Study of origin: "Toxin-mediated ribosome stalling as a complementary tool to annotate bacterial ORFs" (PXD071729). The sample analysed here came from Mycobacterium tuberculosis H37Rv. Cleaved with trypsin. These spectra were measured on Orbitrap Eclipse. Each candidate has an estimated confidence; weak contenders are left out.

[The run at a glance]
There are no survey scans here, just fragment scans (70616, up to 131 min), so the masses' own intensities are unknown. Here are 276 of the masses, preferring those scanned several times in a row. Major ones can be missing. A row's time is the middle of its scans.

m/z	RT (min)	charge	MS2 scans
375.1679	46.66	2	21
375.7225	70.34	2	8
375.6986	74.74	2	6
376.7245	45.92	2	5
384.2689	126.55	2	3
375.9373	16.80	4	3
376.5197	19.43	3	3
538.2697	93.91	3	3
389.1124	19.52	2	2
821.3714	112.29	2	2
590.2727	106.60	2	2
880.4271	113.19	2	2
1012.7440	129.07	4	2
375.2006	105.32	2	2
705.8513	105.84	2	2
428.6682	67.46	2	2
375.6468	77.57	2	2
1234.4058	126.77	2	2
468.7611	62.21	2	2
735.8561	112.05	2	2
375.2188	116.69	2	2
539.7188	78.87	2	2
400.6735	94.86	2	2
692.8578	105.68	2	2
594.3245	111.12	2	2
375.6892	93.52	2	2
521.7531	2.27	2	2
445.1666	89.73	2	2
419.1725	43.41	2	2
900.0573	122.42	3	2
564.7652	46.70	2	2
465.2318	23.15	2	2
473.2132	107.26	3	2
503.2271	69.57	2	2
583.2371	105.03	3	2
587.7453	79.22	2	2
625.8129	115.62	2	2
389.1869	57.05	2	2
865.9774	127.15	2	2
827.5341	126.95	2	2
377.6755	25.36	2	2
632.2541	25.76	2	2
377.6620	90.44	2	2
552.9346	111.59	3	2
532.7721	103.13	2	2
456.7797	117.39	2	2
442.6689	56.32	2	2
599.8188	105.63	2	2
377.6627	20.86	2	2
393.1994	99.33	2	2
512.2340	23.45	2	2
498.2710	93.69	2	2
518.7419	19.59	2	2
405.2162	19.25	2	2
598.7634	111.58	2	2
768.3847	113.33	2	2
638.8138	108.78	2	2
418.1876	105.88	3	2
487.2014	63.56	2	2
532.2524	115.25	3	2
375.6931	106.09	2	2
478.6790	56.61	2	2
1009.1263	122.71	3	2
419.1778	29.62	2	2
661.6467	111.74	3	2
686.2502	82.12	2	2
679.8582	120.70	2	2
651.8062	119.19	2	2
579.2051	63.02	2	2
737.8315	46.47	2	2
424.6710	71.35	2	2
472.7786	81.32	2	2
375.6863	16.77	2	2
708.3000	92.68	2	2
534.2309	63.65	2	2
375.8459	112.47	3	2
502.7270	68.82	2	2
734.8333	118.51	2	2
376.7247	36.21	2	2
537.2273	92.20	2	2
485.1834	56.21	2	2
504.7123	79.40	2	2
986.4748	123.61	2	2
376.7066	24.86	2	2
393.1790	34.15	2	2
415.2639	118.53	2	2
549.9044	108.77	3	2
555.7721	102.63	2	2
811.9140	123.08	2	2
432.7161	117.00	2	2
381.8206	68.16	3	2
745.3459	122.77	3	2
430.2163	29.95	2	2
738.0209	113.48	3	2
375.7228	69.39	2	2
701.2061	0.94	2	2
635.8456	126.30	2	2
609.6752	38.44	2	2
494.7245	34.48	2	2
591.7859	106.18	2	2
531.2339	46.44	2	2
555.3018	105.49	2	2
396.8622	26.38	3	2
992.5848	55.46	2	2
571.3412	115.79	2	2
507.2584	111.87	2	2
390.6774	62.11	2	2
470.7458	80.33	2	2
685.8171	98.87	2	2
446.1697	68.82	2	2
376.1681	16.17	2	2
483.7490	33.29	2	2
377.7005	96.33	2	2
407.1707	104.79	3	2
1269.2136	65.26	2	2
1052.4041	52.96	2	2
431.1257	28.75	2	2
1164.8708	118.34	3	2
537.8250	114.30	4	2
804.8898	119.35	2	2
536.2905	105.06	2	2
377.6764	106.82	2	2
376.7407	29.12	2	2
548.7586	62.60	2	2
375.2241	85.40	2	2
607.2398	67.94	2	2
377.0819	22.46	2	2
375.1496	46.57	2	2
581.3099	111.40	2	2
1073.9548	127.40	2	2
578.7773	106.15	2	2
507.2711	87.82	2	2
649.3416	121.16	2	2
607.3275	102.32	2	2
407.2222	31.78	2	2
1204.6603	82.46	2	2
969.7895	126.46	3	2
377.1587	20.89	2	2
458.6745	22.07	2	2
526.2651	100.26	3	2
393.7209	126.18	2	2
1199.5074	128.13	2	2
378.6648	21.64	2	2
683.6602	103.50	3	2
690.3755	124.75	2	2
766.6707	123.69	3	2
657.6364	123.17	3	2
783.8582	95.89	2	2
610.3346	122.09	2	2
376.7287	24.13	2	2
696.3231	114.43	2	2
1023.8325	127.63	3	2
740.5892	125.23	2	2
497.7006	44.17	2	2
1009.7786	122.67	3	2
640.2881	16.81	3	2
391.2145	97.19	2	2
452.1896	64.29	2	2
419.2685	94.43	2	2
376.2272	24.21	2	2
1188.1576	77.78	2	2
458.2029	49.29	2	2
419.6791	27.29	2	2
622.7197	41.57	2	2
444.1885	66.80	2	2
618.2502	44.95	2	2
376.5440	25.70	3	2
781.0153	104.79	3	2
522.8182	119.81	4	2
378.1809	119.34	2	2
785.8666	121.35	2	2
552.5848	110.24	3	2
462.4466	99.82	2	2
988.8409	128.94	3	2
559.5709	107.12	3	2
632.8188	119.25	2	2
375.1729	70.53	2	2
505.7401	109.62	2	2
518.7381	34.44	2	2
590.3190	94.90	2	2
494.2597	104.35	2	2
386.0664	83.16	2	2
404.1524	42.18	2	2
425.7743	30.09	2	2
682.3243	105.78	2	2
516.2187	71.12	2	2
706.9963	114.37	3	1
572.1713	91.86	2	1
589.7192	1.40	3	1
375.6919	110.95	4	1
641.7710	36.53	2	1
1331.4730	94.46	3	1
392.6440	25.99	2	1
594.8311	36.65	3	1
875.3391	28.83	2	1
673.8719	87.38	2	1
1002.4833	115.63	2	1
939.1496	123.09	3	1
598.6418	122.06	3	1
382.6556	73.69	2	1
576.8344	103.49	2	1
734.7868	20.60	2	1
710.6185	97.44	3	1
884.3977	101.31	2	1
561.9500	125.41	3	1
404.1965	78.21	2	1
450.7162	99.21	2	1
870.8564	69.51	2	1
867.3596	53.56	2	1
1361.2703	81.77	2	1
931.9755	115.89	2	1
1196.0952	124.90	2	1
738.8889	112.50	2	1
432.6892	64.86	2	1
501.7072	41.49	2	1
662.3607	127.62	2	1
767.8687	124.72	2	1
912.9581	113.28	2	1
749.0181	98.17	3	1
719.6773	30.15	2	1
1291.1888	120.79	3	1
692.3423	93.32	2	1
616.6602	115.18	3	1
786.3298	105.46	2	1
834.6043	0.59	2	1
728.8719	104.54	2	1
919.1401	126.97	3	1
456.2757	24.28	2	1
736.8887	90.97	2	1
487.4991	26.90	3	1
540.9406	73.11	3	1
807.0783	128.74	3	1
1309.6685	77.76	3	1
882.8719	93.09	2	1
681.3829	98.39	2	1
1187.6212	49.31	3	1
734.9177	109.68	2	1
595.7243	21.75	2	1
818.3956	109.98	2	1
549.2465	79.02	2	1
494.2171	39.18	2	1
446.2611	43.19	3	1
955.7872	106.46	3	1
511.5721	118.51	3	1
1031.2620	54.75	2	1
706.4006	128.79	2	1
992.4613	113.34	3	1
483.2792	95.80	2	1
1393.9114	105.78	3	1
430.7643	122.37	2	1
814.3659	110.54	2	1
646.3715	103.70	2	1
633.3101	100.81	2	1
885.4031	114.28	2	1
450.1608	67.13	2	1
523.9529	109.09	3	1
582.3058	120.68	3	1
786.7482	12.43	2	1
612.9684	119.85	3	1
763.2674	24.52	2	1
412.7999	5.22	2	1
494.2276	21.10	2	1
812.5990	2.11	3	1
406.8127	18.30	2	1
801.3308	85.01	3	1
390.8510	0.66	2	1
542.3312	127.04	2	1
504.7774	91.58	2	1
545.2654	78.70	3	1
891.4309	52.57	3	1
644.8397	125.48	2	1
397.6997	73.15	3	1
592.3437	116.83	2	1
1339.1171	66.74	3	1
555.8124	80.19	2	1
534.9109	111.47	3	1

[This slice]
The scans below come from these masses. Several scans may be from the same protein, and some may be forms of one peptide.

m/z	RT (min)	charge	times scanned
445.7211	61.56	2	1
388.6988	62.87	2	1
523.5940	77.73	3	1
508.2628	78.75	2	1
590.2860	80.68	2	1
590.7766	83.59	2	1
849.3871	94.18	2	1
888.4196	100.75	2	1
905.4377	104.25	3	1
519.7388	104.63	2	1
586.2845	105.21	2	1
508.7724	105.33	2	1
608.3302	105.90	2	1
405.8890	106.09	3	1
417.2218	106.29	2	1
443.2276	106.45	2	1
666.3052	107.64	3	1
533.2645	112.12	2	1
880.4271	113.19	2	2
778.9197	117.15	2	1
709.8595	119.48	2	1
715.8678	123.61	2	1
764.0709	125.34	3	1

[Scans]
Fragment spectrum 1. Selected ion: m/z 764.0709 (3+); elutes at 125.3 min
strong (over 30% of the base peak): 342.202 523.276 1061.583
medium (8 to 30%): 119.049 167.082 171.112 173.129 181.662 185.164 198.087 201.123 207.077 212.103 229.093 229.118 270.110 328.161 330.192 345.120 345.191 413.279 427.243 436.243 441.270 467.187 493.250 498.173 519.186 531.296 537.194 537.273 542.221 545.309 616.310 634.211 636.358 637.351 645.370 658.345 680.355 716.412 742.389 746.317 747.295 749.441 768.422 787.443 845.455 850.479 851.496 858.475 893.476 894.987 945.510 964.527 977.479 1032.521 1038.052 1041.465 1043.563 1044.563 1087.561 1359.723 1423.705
Peak assignments: 436.243 (y4), 523.276 (y5 +S), 636.358 (y6 +L), 749.441 (y7 +L), 850.479 (y8 +T), 964.527 (y9 +N), 1061.583 (y10 +P), 531.296 (y10++), 1423.705 (y14), 229.118 (b2 +LD), 342.202 (b3 +I), 441.270 (b4 +V), 768.422 (b7 +VNN), 1043.563 (y10-H2O), 1044.563 (y10-NH3), 637.351 (b6-NH3), 201.123 (a2), 413.279 (a4), 212.103 (int. PN), 229.093 (int. NN), 328.161 (int. VNN)
Peptide call: LDIVVNNVGGTM[Oxidation]PNTLLSTSTK, confident
From: Uncharacterized oxidoreductase Rv0927c (Rv0927c, P9WGQ5)

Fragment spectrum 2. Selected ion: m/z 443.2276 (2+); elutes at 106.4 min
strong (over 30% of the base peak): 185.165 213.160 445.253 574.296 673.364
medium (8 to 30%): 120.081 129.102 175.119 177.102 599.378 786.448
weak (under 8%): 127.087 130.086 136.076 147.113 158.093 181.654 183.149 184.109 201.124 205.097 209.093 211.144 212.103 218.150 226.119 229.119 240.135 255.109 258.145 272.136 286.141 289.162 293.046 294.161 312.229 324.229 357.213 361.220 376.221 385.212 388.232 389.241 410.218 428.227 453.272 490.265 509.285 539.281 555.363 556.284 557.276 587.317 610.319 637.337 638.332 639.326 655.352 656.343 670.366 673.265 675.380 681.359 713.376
Peak assignments: 147.113 (y1 +K), 218.150 (y2 +A), 376.221 (y4 +GT), 539.281 (y5 +Y), 610.319 (y6 +A), 681.359 (y7 +A), 205.097 (b2 +GF), 129.102 (y1-H2O), 130.086 (y1-NH3), 201.124 (y2-NH3), 177.102 (a2), 120.081 (imm F), 136.076 (imm Y)
Peptide call: GFAAYGTAK, fairly confident
From: Uncharacterized oxidoreductase Rv0927c (Rv0927c, P9WGQ5)
Another precursor seems to contribute: VLVEGVNR, 2+, precursor 443.26. Ions: 175.119 (y1), 213.160 (b2), 289.162 (y2), 312.229 (b3), 388.232 (y3), 445.253 (y4), 574.296 (y5), 673.364 (y6), 786.448 (y7)

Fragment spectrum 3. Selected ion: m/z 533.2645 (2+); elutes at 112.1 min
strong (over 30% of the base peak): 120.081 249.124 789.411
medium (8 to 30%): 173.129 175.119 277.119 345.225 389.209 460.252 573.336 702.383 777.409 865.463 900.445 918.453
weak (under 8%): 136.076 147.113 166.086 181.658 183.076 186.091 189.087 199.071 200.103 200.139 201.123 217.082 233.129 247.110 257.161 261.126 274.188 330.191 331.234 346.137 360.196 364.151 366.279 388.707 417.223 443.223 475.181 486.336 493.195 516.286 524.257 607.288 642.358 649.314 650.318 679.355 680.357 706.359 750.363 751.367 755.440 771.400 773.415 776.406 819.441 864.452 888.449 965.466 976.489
Peak assignments: 175.119 (y1 +R), 274.188 (y2 +V), 345.225 (y3 +A), 460.252 (y4 +D), 573.336 (y5 +I), 702.383 (y6 +E), 789.411 (y7 +S), 918.453 (y8 +E), 277.119 (b2 +FE), 364.151 (b3 +S), 493.195 (b4 +E), 257.161 (y2-NH3), 443.223 (y4-NH3), 771.400 (y7-H2O), 900.445 (y8-H2O), 346.137 (b3-H2O), 475.181 (b4-H2O), 249.124 (a2), 524.257 (parent-H2O++), 189.087 (int. ES-CO), 199.071 (int. ES-H2O), 217.082 (int. ES), 120.081 (imm F)
Peptide call: FESEIDAVR, confident
From: Uncharacterized protein Rv2229c (Rv2229c, P9WLH3)
Another precursor seems to contribute: VGMPYVNQR, 2+, precursor 532.27. Ions: 417.223 (y3), 516.286 (y4), 679.355 (y5), 776.406 (y6)

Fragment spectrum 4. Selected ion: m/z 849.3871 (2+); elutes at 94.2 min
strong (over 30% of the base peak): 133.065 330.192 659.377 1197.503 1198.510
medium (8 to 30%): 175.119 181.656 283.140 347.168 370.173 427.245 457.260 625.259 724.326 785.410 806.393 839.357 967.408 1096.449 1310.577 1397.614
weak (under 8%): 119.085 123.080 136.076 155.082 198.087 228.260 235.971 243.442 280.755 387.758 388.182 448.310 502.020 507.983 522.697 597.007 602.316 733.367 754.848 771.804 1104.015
Peak assignments: 175.119 (y1 +R), 347.168 (y3 +GD), 625.259 (y5 +YD), 724.326 (y6 +V), 839.357 (y7 +D), 967.408 (y8 +Q), 1096.449 (y9 +E), 1197.503 (y10 +T), 1310.577 (y11 +L), 1397.614 (y12 +S), 388.182 (b4), 602.316 (b6 +LT), 155.082 (b2-H2O), 283.140 (b3-H2O), 370.173 (b4-H2O), 136.076 (imm Y), 1198.510 (y10 isotope)
Peptide call: ATQSLTEQDVYDGDR, confident
From: ESX-5 secretion system protein EccD5 (eccD5, P9WNP9)

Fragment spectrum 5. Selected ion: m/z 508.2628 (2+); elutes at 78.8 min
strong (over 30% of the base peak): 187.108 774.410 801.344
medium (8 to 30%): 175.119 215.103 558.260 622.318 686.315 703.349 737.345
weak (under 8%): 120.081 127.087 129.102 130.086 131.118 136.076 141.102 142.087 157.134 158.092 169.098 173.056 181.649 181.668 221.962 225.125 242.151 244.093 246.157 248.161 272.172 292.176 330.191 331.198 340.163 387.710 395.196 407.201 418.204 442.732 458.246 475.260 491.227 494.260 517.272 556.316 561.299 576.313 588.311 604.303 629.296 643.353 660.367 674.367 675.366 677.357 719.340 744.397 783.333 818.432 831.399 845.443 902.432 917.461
Peak assignments: 175.119 (y1 +R), 418.204 (y4 +AGD), 517.272 (y5 +V), 588.311 (y6 +A), 831.399 (y8 +QD), 902.432 (y9 +A), 158.092 (y1-NH3), 686.315 (y7-NH3), 407.201 (y8-H2O++), 157.134 (a2)
Peptide call: LAQDAVAGDR, fairly confident
From: Pyruvate kinase (pyk, P9WKE5)
Another precursor seems to contribute: DVDGAYM[Oxidation]TK, 2+, precursor 508.22. Ions: 215.103 (b2), 248.161 (y2), 395.196 (y3), 558.260 (y4), 629.296 (y5), 801.344 (y7)

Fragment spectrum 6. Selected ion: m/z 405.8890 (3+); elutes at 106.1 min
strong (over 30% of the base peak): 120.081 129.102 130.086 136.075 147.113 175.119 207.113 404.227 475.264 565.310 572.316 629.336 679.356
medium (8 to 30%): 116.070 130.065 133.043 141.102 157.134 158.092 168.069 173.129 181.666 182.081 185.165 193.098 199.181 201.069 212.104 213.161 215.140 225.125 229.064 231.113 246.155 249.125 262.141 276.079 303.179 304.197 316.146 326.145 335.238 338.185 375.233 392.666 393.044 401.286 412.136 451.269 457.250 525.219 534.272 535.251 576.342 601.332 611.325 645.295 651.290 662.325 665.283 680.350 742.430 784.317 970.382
Peak assignments: 175.119 (y1 +R), 303.179 (y2 +Q), 404.227 (y3 +T), 475.264 (y4 +A), 572.316 (y5 +P), 629.336 (y6 +G), 742.430 (y7 +L), 213.161 (b2 +IV), 158.092 (y1-NH3), 457.250 (y4-H2O), 611.325 (y6-H2O), 185.165 (a2), 133.043 (imm C(cam))
Peptide call: IVC[Carbamidomethyl]TLGPATQR, confident
From: Pyruvate kinase (pyk, P9WKE5)

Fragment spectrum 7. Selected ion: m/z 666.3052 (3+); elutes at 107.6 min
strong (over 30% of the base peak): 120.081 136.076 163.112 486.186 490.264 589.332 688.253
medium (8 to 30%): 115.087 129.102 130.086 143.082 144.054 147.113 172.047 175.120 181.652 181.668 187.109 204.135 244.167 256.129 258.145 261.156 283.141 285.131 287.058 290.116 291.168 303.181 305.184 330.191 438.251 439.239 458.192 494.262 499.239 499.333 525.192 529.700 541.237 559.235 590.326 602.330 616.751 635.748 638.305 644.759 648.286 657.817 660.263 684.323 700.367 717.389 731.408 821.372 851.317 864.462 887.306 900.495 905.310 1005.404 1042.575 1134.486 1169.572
Peak assignments: 147.113 (y1 +K), 204.135 (y2 +G), 305.184 (y3 +T), 490.264 (y5 +GQ), 589.332 (y6 +V), 717.389 (y7 +Q), 864.462 (y8 +F), 143.082 (b2 +AA), 525.192 (b6), 688.253 (b7 +Y), 851.317 (b8 +Y), 129.102 (y1-H2O), 130.086 (y1-NH3), 187.109 (y2-NH3), 700.367 (y7-NH3), 115.087 (a2), 660.263 (a7), 283.141 (int. PGQ), 120.081 (imm F), 136.076 (imm Y)
Peptide call: AAVDSGYYPGQFQVGQTGK and an aluminium ion in place of three protons (+23.958 Da), position not fixed by the fragments, fairly confident
From: Electron transfer flavoprotein subunit alpha (etfA, P9WNG9)

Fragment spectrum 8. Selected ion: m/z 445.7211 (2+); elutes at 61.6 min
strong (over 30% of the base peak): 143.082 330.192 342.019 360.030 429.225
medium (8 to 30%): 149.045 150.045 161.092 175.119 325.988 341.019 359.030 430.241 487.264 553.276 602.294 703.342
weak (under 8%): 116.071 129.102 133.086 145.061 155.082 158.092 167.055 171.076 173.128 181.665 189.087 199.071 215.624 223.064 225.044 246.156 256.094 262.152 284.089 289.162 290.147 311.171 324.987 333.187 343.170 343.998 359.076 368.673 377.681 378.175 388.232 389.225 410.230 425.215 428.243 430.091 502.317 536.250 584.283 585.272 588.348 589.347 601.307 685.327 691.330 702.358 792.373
Peak assignments: 175.119 (y1 +R), 246.156 (y2 +A), 333.187 (y3 +S), 430.241 (y4 +P), 215.624 (y4++), 487.264 (y5 +G), 601.307 (y6 +N), 702.358 (y7 +T), 189.087 (b2 +TS), 158.092 (y1-NH3), 584.283 (y6-NH3), 685.327 (y7-NH3), 343.170 (y7-NH3++), 171.076 (b2-H2O), 161.092 (a2)
Peptide call: TSTNGPSAR, fairly confident
From: Putative DNA-binding protein Rv0500A (Rv0500A, P9WKT7)

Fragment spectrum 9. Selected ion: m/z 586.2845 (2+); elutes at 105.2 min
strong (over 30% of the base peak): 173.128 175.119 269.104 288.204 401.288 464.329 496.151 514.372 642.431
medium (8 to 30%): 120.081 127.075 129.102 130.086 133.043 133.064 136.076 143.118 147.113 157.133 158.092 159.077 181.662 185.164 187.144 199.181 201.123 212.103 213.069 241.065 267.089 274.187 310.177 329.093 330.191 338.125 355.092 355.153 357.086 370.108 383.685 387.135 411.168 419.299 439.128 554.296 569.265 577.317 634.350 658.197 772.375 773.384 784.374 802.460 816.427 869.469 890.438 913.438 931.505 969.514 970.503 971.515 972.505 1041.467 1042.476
Peak assignments: 175.119 (y1 +R), 288.204 (y2 +L), 401.288 (y3 +L), 514.372 (y4 +I), 642.431 (y6 +GA), 802.460 (y7 +C[Carbamidomethyl]), 931.505 (y8 +E), 241.065 (b2 +C[Pyro-carbamidomethyl]P), 370.108 (b3 +E), 658.197 (b6 +C[Carbamidomethyl]GA), 158.092 (y1-NH3), 213.069 (a2), 387.135 (int. PEC[Carbamidomethyl]), 133.043 (imm C(cam))
Peptide call: C[Pyro-carbamidomethyl]PEC[Carbamidomethyl]GAILLR, leaning
From: Uncharacterized protein Rv2229c (Rv2229c, P9WLH3), if the peptide is right

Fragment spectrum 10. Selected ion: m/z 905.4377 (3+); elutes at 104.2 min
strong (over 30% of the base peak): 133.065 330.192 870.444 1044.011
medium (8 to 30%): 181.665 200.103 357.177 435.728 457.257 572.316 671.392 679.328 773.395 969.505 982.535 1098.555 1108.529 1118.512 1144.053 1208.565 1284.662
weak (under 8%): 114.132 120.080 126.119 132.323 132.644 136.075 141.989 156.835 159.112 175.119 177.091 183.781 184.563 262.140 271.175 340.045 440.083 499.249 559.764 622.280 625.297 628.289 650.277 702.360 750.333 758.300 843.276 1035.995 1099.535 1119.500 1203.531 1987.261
Peak assignments: 175.119 (y1 +R), 702.360 (y7), 773.395 (y8 +A), 870.444 (y9 +P), 435.728 (y9++), 969.505 (y10 +V), 1098.555 (y11 +E), 1284.662 (y13 +SV), 1044.011 (y22++), 1108.529 (y23++ +E), 1144.053 (y24++ +A), 1208.565 (y25++ +E), 200.103 (b3 +AGA), 499.249 (b6 +VEA), 628.289 (b7 +E), 1203.531 (b14), 1099.535 (y23-H2O++), 357.177 (int. GAVE)
Peptide call: AGAVEAEPAAGAGEQVSVEVPAAAENAAR with a sodium ion in place of a proton (+21.982 Da); the site is not settled, tentative
From: Electron transfer flavoprotein subunit alpha (etfA, P9WNG9), if the peptide is right

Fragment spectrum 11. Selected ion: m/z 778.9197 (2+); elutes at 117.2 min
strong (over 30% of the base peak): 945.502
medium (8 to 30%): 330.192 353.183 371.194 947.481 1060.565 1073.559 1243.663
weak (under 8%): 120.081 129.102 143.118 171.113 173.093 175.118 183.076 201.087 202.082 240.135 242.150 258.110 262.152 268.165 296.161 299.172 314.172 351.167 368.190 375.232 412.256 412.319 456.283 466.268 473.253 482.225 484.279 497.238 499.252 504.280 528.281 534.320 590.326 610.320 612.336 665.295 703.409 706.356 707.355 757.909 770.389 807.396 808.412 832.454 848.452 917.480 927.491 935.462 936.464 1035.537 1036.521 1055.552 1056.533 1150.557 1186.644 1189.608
Peak assignments: 175.118 (y1 +R), 262.152 (y2 +S), 375.232 (y3 +I), 504.280 (y4 +E), 848.452 (y8), 945.502 (y9 +P), 473.253 (y9++), 1073.559 (y10 +Q), 1186.644 (y11 +L), 1243.663 (y12 +G), 201.087 (b2 +EA), 314.172 (b3 +L), 371.194 (b4 +G), 484.279 (b5 +L), 612.336 (b6 +Q), 927.491 (y9-H2O), 1055.552 (y10-H2O), 1056.533 (y10-NH3), 528.281 (y10-H2O++), 183.076 (b2-H2O), 296.161 (b3-H2O), 353.183 (b4-H2O), 466.268 (b5-H2O), 1035.537 (b11-H2O), 1036.521 (b11-NH3), 173.093 (a2), 456.283 (a5), 143.118 (int. LG-CO), 171.113 (int. LG), 242.150 (int. LQ), 299.172 (int. GLQ), 412.256 (int. LGLQ)
Peptide call: EALGLQPGSTVEISR, confident
From: Antitoxin VapB27 (vapB27, O07779)

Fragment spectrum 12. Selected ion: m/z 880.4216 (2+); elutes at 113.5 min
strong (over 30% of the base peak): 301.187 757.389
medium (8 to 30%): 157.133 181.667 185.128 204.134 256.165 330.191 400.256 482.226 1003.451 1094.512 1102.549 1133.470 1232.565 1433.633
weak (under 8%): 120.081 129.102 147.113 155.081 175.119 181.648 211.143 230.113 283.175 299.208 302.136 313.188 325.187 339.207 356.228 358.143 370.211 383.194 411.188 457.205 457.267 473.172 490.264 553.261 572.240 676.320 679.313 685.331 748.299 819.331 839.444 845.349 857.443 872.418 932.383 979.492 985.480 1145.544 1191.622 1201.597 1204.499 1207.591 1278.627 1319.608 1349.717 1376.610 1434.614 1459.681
Peak assignments: 147.113 (y1 +K), 204.134 (y2 +G), 301.187 (y3 +P), 400.256 (y4 +V), 757.389 (y7 +PME), 872.418 (y8 +D), 1145.544 (y10 +C[Carbamidomethyl]L), 1232.565 (y11 +S), 1319.608 (y12 +S), 1376.610 (y13 +G), 1433.633 (y14 +G), 185.128 (b2 +LA), 256.165 (b3 +A), 1003.451 (b11), 129.102 (y1-H2O), 283.175 (y3-H2O), 157.133 (a2), 155.081 (int. PG), 358.143 (int. PME), 383.194 (int. EVPG), 473.172 (int. DPME)
Peptide call: LAAAGGSSC[Carbamidomethyl]LDPMEVPGK, confident
From: Conserved protein (Rv0911, I6XA34)

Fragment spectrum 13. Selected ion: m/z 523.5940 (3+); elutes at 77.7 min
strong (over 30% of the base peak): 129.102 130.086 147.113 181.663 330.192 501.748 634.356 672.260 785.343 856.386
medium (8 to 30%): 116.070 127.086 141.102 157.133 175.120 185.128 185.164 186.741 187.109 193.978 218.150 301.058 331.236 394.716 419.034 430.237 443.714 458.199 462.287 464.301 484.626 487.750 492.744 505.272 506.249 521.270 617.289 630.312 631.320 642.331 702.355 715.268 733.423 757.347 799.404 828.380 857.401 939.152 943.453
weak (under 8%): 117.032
Peak assignments: 175.120 (y1 +R), 430.237 (y4 +SPA), 631.320 (y6 +SN), 702.355 (y7 +A), 799.404 (y8 +P), 943.453 (y10 +SG), 185.128 (b2 +LA), 157.133 (a2)
Peptide call: LASGEPASGPASNSPAR, fairly confident
From: Possible transcriptional regulatory protein (Probably MarR-family) (Rv0042c, P71699)

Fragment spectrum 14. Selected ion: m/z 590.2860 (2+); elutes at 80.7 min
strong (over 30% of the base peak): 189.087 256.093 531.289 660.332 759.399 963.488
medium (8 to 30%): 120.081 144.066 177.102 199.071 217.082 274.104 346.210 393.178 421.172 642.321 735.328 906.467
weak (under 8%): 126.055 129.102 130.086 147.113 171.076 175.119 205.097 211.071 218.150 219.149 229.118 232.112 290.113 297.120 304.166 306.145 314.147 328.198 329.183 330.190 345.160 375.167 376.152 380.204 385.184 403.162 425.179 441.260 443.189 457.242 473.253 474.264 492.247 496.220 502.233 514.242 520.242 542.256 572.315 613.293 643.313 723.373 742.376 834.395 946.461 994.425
Peak assignments: 147.113 (y1 +K), 218.150 (y2 +A), 346.210 (y3 +Q), 474.264 (y4 +Q), 531.289 (y5 +G), 660.332 (y6 +E), 759.399 (y7 +V), 380.204 (y7++), 906.467 (y8 +F), 963.488 (y9 +G), 217.082 (b2 +DT), 274.104 (b3 +G), 421.172 (b4 +F), 520.242 (b5 +V), 129.102 (y1-H2O), 130.086 (y1-NH3), 328.198 (y3-H2O), 329.183 (y3-NH3), 457.242 (y4-NH3), 642.321 (y6-H2O), 742.376 (y7-NH3), 946.461 (y9-NH3), 199.071 (b2-H2O), 256.093 (b3-H2O), 403.162 (b4-H2O), 502.233 (b5-H2O), 189.087 (a2), 393.178 (a4), 492.247 (a5), 177.102 (int. GF-CO), 205.097 (int. GF), 229.118 (int. VE), 304.166 (int. GFV), 306.145 (int. TGF), 314.147 (int. GQQ), 385.184 (int. GQQA), 443.189 (int. EGQQ), 120.081 (imm F)
Peptide call: DTGFVEGQQAK, confident
From: Putative DNA-binding protein Rv0500A (Rv0500A, P9WKT7)

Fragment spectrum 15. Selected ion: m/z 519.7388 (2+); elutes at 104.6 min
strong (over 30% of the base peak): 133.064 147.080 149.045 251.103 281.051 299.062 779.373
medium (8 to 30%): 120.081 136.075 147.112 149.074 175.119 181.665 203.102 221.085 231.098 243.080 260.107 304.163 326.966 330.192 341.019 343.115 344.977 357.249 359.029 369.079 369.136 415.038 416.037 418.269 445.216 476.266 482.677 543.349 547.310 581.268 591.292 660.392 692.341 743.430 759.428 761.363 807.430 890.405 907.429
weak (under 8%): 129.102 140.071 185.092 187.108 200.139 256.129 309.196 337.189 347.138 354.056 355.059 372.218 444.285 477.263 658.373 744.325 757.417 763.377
Peak assignments: 175.119 (y1 +R), 476.266 (y4 +GMI), 591.292 (y5 +D), 692.341 (y6 +T), 779.373 (y7 +S), 907.429 (y8 +Q), 260.107 (b2 +MQ), 347.138 (b3 +S), 761.363 (y7-H2O), 890.405 (y8-NH3), 445.216 (y8-H2O++), 243.080 (b2-NH3)
Peptide call: MQSTDGMIR, confident
From: Pyruvate kinase (pyk, P9WKE5)
Another precursor seems to contribute: TEM[Oxidation]LETGLK, 2+, precursor 519.26. Ions: 147.112 (y1), 231.098 (b2), 418.269 (y4), 547.310 (y5), 660.392 (y6), 807.430 (y7)

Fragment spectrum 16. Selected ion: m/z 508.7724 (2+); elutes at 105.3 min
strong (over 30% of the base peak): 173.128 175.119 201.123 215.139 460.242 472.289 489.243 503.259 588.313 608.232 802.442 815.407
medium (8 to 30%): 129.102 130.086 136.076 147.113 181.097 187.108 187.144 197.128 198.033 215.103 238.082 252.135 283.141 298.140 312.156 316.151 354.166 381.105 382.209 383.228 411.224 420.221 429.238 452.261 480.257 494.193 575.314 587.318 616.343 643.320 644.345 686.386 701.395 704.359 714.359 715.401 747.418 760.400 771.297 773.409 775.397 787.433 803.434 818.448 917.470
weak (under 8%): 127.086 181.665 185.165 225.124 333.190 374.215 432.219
Peak assignments: 175.119 (y1 +R), 432.219 (y4 +AGE), 489.243 (y5 +G), 588.313 (y6 +V), 701.395 (y7 +L), 802.442 (y8 +T), 917.470 (y9 +D), 215.103 (b2 +VD), 316.151 (b3 +T), 429.238 (b4 +L), 298.140 (b3-H2O), 411.224 (b4-H2O), 187.108 (a2)
Peptide call: VDTLVGAGER, confident
From: Probable molybdenum cofactor guanylyltransferase (mobA, P9WJQ9)
Another precursor seems to contribute: DITVDPVTR, 2+, precursor 508.27. Ions: 472.289 (y4), 587.318 (y5), 686.386 (y6), 787.433 (y7)

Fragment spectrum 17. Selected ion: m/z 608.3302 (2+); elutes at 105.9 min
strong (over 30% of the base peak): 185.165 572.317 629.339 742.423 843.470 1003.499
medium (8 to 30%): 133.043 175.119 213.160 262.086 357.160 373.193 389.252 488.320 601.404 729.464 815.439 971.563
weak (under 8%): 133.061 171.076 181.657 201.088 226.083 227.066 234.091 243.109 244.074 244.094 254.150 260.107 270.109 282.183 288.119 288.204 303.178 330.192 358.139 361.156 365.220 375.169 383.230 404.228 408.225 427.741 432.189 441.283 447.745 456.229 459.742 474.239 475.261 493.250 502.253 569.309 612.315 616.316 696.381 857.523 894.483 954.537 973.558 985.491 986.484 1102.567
Same neutral mass as scan 6, at another charge and at about the same time. The peaks in common include scan 6's b2, y1, y2, y3, y4, y5, y6 and y7.
Peak assignments: 175.119 (y1 +R), 303.178 (y2 +Q), 404.228 (y3 +T), 475.261 (y4 +A), 572.317 (y5 +P), 629.339 (y6 +G), 742.423 (y7 +L), 843.470 (y8 +T), 1003.499 (y9 +C[Carbamidomethyl]), 502.253 (y9++), 1102.567 (y10 +V), 213.160 (b2 +IV), 373.193 (b3 +C[Carbamidomethyl]), 474.239 (b4 +T), 612.315 (y6-NH3), 985.491 (y9-H2O), 986.484 (y9-NH3), 493.250 (y9-H2O++), 456.229 (b4-H2O), 569.309 (b5-H2O), 185.165 (a2), 234.091 (int. C[Carbamidomethyl]T-CO), 244.074 (int. C[Carbamidomethyl]T-H2O), 260.107 (int. VC[Carbamidomethyl]), 262.086 (int. C[Carbamidomethyl]T), 357.160 (int. C[Carbamidomethyl]TL-H2O), 361.156 (int. VC[Carbamidomethyl]T), 375.169 (int. C[Carbamidomethyl]TL), 432.189 (int. C[Carbamidomethyl]TLG), 133.043 (imm C(cam))
Peptide call: IVC[Carbamidomethyl]TLGPATQR, confident
From: Pyruvate kinase (pyk, P9WKE5)
Another precursor seems to contribute: DQNQQLVTLR, 2+, precursor 607.83. Ions: 244.094 (b2), 288.204 (y2), 358.139 (b3), 389.252 (y3), 488.320 (y4), 601.404 (y5), 729.464 (y6), 857.523 (y7), 971.563 (y8)

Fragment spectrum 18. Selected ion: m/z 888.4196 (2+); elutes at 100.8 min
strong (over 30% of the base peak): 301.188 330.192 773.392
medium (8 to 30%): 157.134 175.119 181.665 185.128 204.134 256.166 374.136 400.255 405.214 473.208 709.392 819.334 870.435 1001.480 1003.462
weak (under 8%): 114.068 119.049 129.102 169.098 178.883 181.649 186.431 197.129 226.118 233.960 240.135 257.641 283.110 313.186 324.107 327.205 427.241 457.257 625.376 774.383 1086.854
Compared with scan 12, the neutral mass is about 16.00 Da heavier. Shared peaks include scan 12's b2, b3, b11, y2, y3 and y4. Shifted by that mass: that scan's y7 to 773.392.
Peak assignments: 204.134 (y2 +GK), 301.188 (y3 +P), 400.255 (y4 +V), 773.392 (y7 +PM[Oxidation]E), 185.128 (b2 +LA), 256.166 (b3 +A), 327.205 (b4 +A), 1003.462 (b11), 129.102 (y1-H2O), 709.392 (y7-CH4SO), 157.134 (a2), 197.129 (int. VP), 374.136 (int. PM[Oxidation]E), 473.208 (int. LDPM[Oxidation])
Peptide call: LAAAGGSSC[Carbamidomethyl]LDPM[Oxidation]EVPGK, fairly confident
From: Conserved protein (Rv0911, I6XA34)

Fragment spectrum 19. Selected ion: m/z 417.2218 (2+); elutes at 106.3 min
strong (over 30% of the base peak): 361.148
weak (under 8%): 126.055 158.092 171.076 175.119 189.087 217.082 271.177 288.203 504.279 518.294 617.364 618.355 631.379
Peak assignments: 175.119 (y1 +R), 288.203 (y2 +L), 504.279 (y4 +SE), 617.364 (y5 +I), 217.082 (b2 +SE), 158.092 (y1-NH3), 271.177 (y2-NH3), 189.087 (a2)
Peptide call: SEISELR, tentative; alternatively SEVTELR, doubtful; alternatively SEITDLR, doubtful
Another sequence also explains some of the peaks.

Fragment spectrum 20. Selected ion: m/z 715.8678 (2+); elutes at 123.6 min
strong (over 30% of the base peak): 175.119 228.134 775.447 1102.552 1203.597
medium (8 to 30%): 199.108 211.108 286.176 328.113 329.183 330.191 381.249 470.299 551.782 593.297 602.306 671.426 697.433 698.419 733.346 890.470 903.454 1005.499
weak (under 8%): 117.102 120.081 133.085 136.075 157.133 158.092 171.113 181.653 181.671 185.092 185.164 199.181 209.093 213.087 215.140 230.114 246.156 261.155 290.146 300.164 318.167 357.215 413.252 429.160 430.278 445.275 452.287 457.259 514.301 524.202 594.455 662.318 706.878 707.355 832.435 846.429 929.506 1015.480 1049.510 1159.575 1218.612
Peak assignments: 175.119 (y1 +R), 246.156 (y2 +A), 430.278 (y4 +AL), 775.447 (y7 +PTF), 890.470 (y8 +D), 1005.499 (y9 +D), 1102.552 (y10 +P), 551.782 (y10++), 1203.597 (y11 +T), 602.306 (y11++), 228.134 (b2 +VQ), 329.183 (b3 +T), 158.092 (y1-NH3), 413.252 (y4-NH3), 593.297 (y11-H2O++), 211.108 (b2-NH3), 707.355 (parent-NH3++), 171.113 (int. TP-CO), 185.092 (int. PD-CO), 199.108 (int. TP), 213.087 (int. PD), 230.114 (int. QT), 328.113 (int. PDD), 429.160 (int. TPDD), 120.081 (imm F)
Peptide call: VQTPDDPTFALAR, confident
From: Possible conserved membrane protein (Rv0538, O06404)

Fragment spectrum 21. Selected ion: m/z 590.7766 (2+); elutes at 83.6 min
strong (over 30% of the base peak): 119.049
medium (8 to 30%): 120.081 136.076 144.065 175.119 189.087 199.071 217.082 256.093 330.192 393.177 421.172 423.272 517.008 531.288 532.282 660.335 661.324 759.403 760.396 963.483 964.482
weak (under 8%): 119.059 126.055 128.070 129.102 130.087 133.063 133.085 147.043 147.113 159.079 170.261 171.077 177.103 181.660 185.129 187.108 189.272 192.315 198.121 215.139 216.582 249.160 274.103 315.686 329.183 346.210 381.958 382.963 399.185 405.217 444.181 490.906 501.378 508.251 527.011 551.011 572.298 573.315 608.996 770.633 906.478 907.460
Compared with scan 14, the neutral mass is about 0.98 Da heavier. Recurring here: scan 14's b2, b3, b4, y1 and y3. Shifted by that mass: scan 14's y5 to 532.282, y6 to 661.324, y7 to 760.396, y8 to 907.460, y9 to 964.482.
Peak assignments: 147.113 (y1 +K), 346.210 (y3 +QA), 532.282 (y5 +GQ[Deamidated]), 661.324 (y6 +E), 760.396 (y7 +V), 907.460 (y8 +F), 964.482 (y9 +G), 217.082 (b2 +DT), 274.103 (b3 +G), 421.172 (b4 +F), 129.102 (y1-H2O), 130.087 (y1-NH3), 329.183 (y3-NH3), 199.071 (b2-H2O), 256.093 (b3-H2O), 189.087 (a2), 393.177 (a4), 405.217 (int. TGFV), 120.081 (imm F)
Peptide call: DTGFVEGQ[Deamidated]QAK, leaning
From: Putative DNA-binding protein Rv0500A (Rv0500A, P9WKT7), if the peptide is right

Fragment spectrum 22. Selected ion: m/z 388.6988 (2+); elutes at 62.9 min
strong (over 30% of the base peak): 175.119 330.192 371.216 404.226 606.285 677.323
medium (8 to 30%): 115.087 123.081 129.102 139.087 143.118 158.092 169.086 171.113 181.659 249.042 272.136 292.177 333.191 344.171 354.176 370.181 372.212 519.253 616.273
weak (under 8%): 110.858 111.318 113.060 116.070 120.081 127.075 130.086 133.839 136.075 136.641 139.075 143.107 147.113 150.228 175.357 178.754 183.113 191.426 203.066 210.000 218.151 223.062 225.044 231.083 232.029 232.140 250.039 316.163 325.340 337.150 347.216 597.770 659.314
Peak assignments: 175.119 (y1 +R), 232.140 (y2 +G), 333.191 (y3 +T), 404.226 (y4 +A), 519.253 (y5 +D), 606.285 (y6 +S), 677.323 (y7 +A), 171.113 (b2 +VA), 158.092 (y1-NH3), 316.163 (y3-NH3), 659.314 (y7-H2O), 143.118 (a2)
Peptide call: VASDATGR, confident
From: Pyruvate kinase (pyk, P9WKE5)

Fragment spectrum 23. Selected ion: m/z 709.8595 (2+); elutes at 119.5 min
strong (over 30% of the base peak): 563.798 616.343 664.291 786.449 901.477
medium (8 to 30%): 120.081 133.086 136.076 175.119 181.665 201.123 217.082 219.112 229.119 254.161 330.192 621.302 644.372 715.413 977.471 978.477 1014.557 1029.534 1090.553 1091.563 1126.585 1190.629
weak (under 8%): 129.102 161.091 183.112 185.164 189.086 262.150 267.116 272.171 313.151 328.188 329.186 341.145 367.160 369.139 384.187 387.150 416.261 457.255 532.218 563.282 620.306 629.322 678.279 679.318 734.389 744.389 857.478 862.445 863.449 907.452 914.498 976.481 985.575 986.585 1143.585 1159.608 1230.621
Peak assignments: 175.119 (y1 +R), 416.261 (y3 +QI), 616.343 (y5 +AE), 715.413 (y6 +V), 786.449 (y7 +A), 901.477 (y8 +D), 1014.557 (y9 +L), 1143.585 (y10 +E), 1230.621 (y11 +S), 189.086 (b2 +TS), 1126.585 (y10-NH3), 563.798 (y10-NH3++), 387.150 (b4-H2O), 161.091 (a2), 201.123 (int. LD-CO), 217.082 (int. SE), 229.119 (int. LD)
Peptide call: TSSELDAVAEQIR, confident
From: Uncharacterized oxidoreductase Rv0927c (Rv0927c, P9WGQ5)

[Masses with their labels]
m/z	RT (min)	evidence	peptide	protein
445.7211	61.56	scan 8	TSTNGPSAR	Rv0500A
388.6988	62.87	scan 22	VASDATGR	pyk
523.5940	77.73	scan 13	LASGEPASGPASNSPAR	Possible transcriptional regulatory protein (Probably MarR-family) (P71699)
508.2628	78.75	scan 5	LAQDAVAGDR	pyk
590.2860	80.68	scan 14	DTGFVEGQQAK	Rv0500A
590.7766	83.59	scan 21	DTGFVEGQ[Deamidated]QAK (uncertain)	Rv0500A, if the peptide is right
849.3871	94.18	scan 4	ATQSLTEQDVYDGDR	eccD5
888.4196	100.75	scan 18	LAAAGGSSC[Carbamidomethyl]LDPM[Oxidation]EVPGK	Conserved protein (I6XA34)
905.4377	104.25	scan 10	AGAVEAEPAAGAGEQVSVEVPAAAENAAR with a sodium ion in place of a proton (+21.982 Da); the site is not settled (only a guess)	etfA, if the peptide is right
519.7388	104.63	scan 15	MQSTDGMIR	pyk
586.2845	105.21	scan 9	C[Pyro-carbamidomethyl]PEC[Carbamidomethyl]GAILLR (uncertain)	Rv2229c, if the peptide is right
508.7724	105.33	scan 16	VDTLVGAGER	mobA
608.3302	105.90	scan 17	IVC[Carbamidomethyl]TLGPATQR	pyk
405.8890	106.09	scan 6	IVC[Carbamidomethyl]TLGPATQR	pyk
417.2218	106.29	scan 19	SEISELR (only a guess)	-
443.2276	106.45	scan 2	GFAAYGTAK	Rv0927c
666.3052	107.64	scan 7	AAVDSGYYPGQFQVGQTGK and an aluminium ion in place of three protons (+23.958 Da), position not fixed by the fragments	etfA
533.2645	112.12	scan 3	FESEIDAVR	Rv2229c
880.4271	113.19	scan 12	LAAAGGSSC[Carbamidomethyl]LDPMEVPGK	Conserved protein (I6XA34)
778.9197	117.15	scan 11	EALGLQPGSTVEISR	vapB27
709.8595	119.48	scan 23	TSSELDAVAEQIR	Rv0927c
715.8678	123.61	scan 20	VQTPDDPTFALAR	Possible conserved membrane protein (O06404)
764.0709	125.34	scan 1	LDIVVNNVGGTM[Oxidation]PNTLLSTSTK	Rv0927c

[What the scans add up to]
- Scans 1, 2 and 23: 3 peptides of Uncharacterized oxidoreductase Rv0927c (Rv0927c, P9WGQ5). These scans cover residues 43-55, 88-109 and 156-164 of its 263 residues.
- Scans 5, 6, 15, 17 and 22: 4 peptides of Pyruvate kinase (pyk, P9WKE5). These scans cover residues 7-17, 53-60, 112-121 and 419-427 of its 472 residues.
- Scans 8 and 14: 2 peptides of Putative DNA-binding protein Rv0500A (Rv0500A, P9WKT7). These scans cover residues 2-21 of its 78 residues. Scan 21 may belong here too.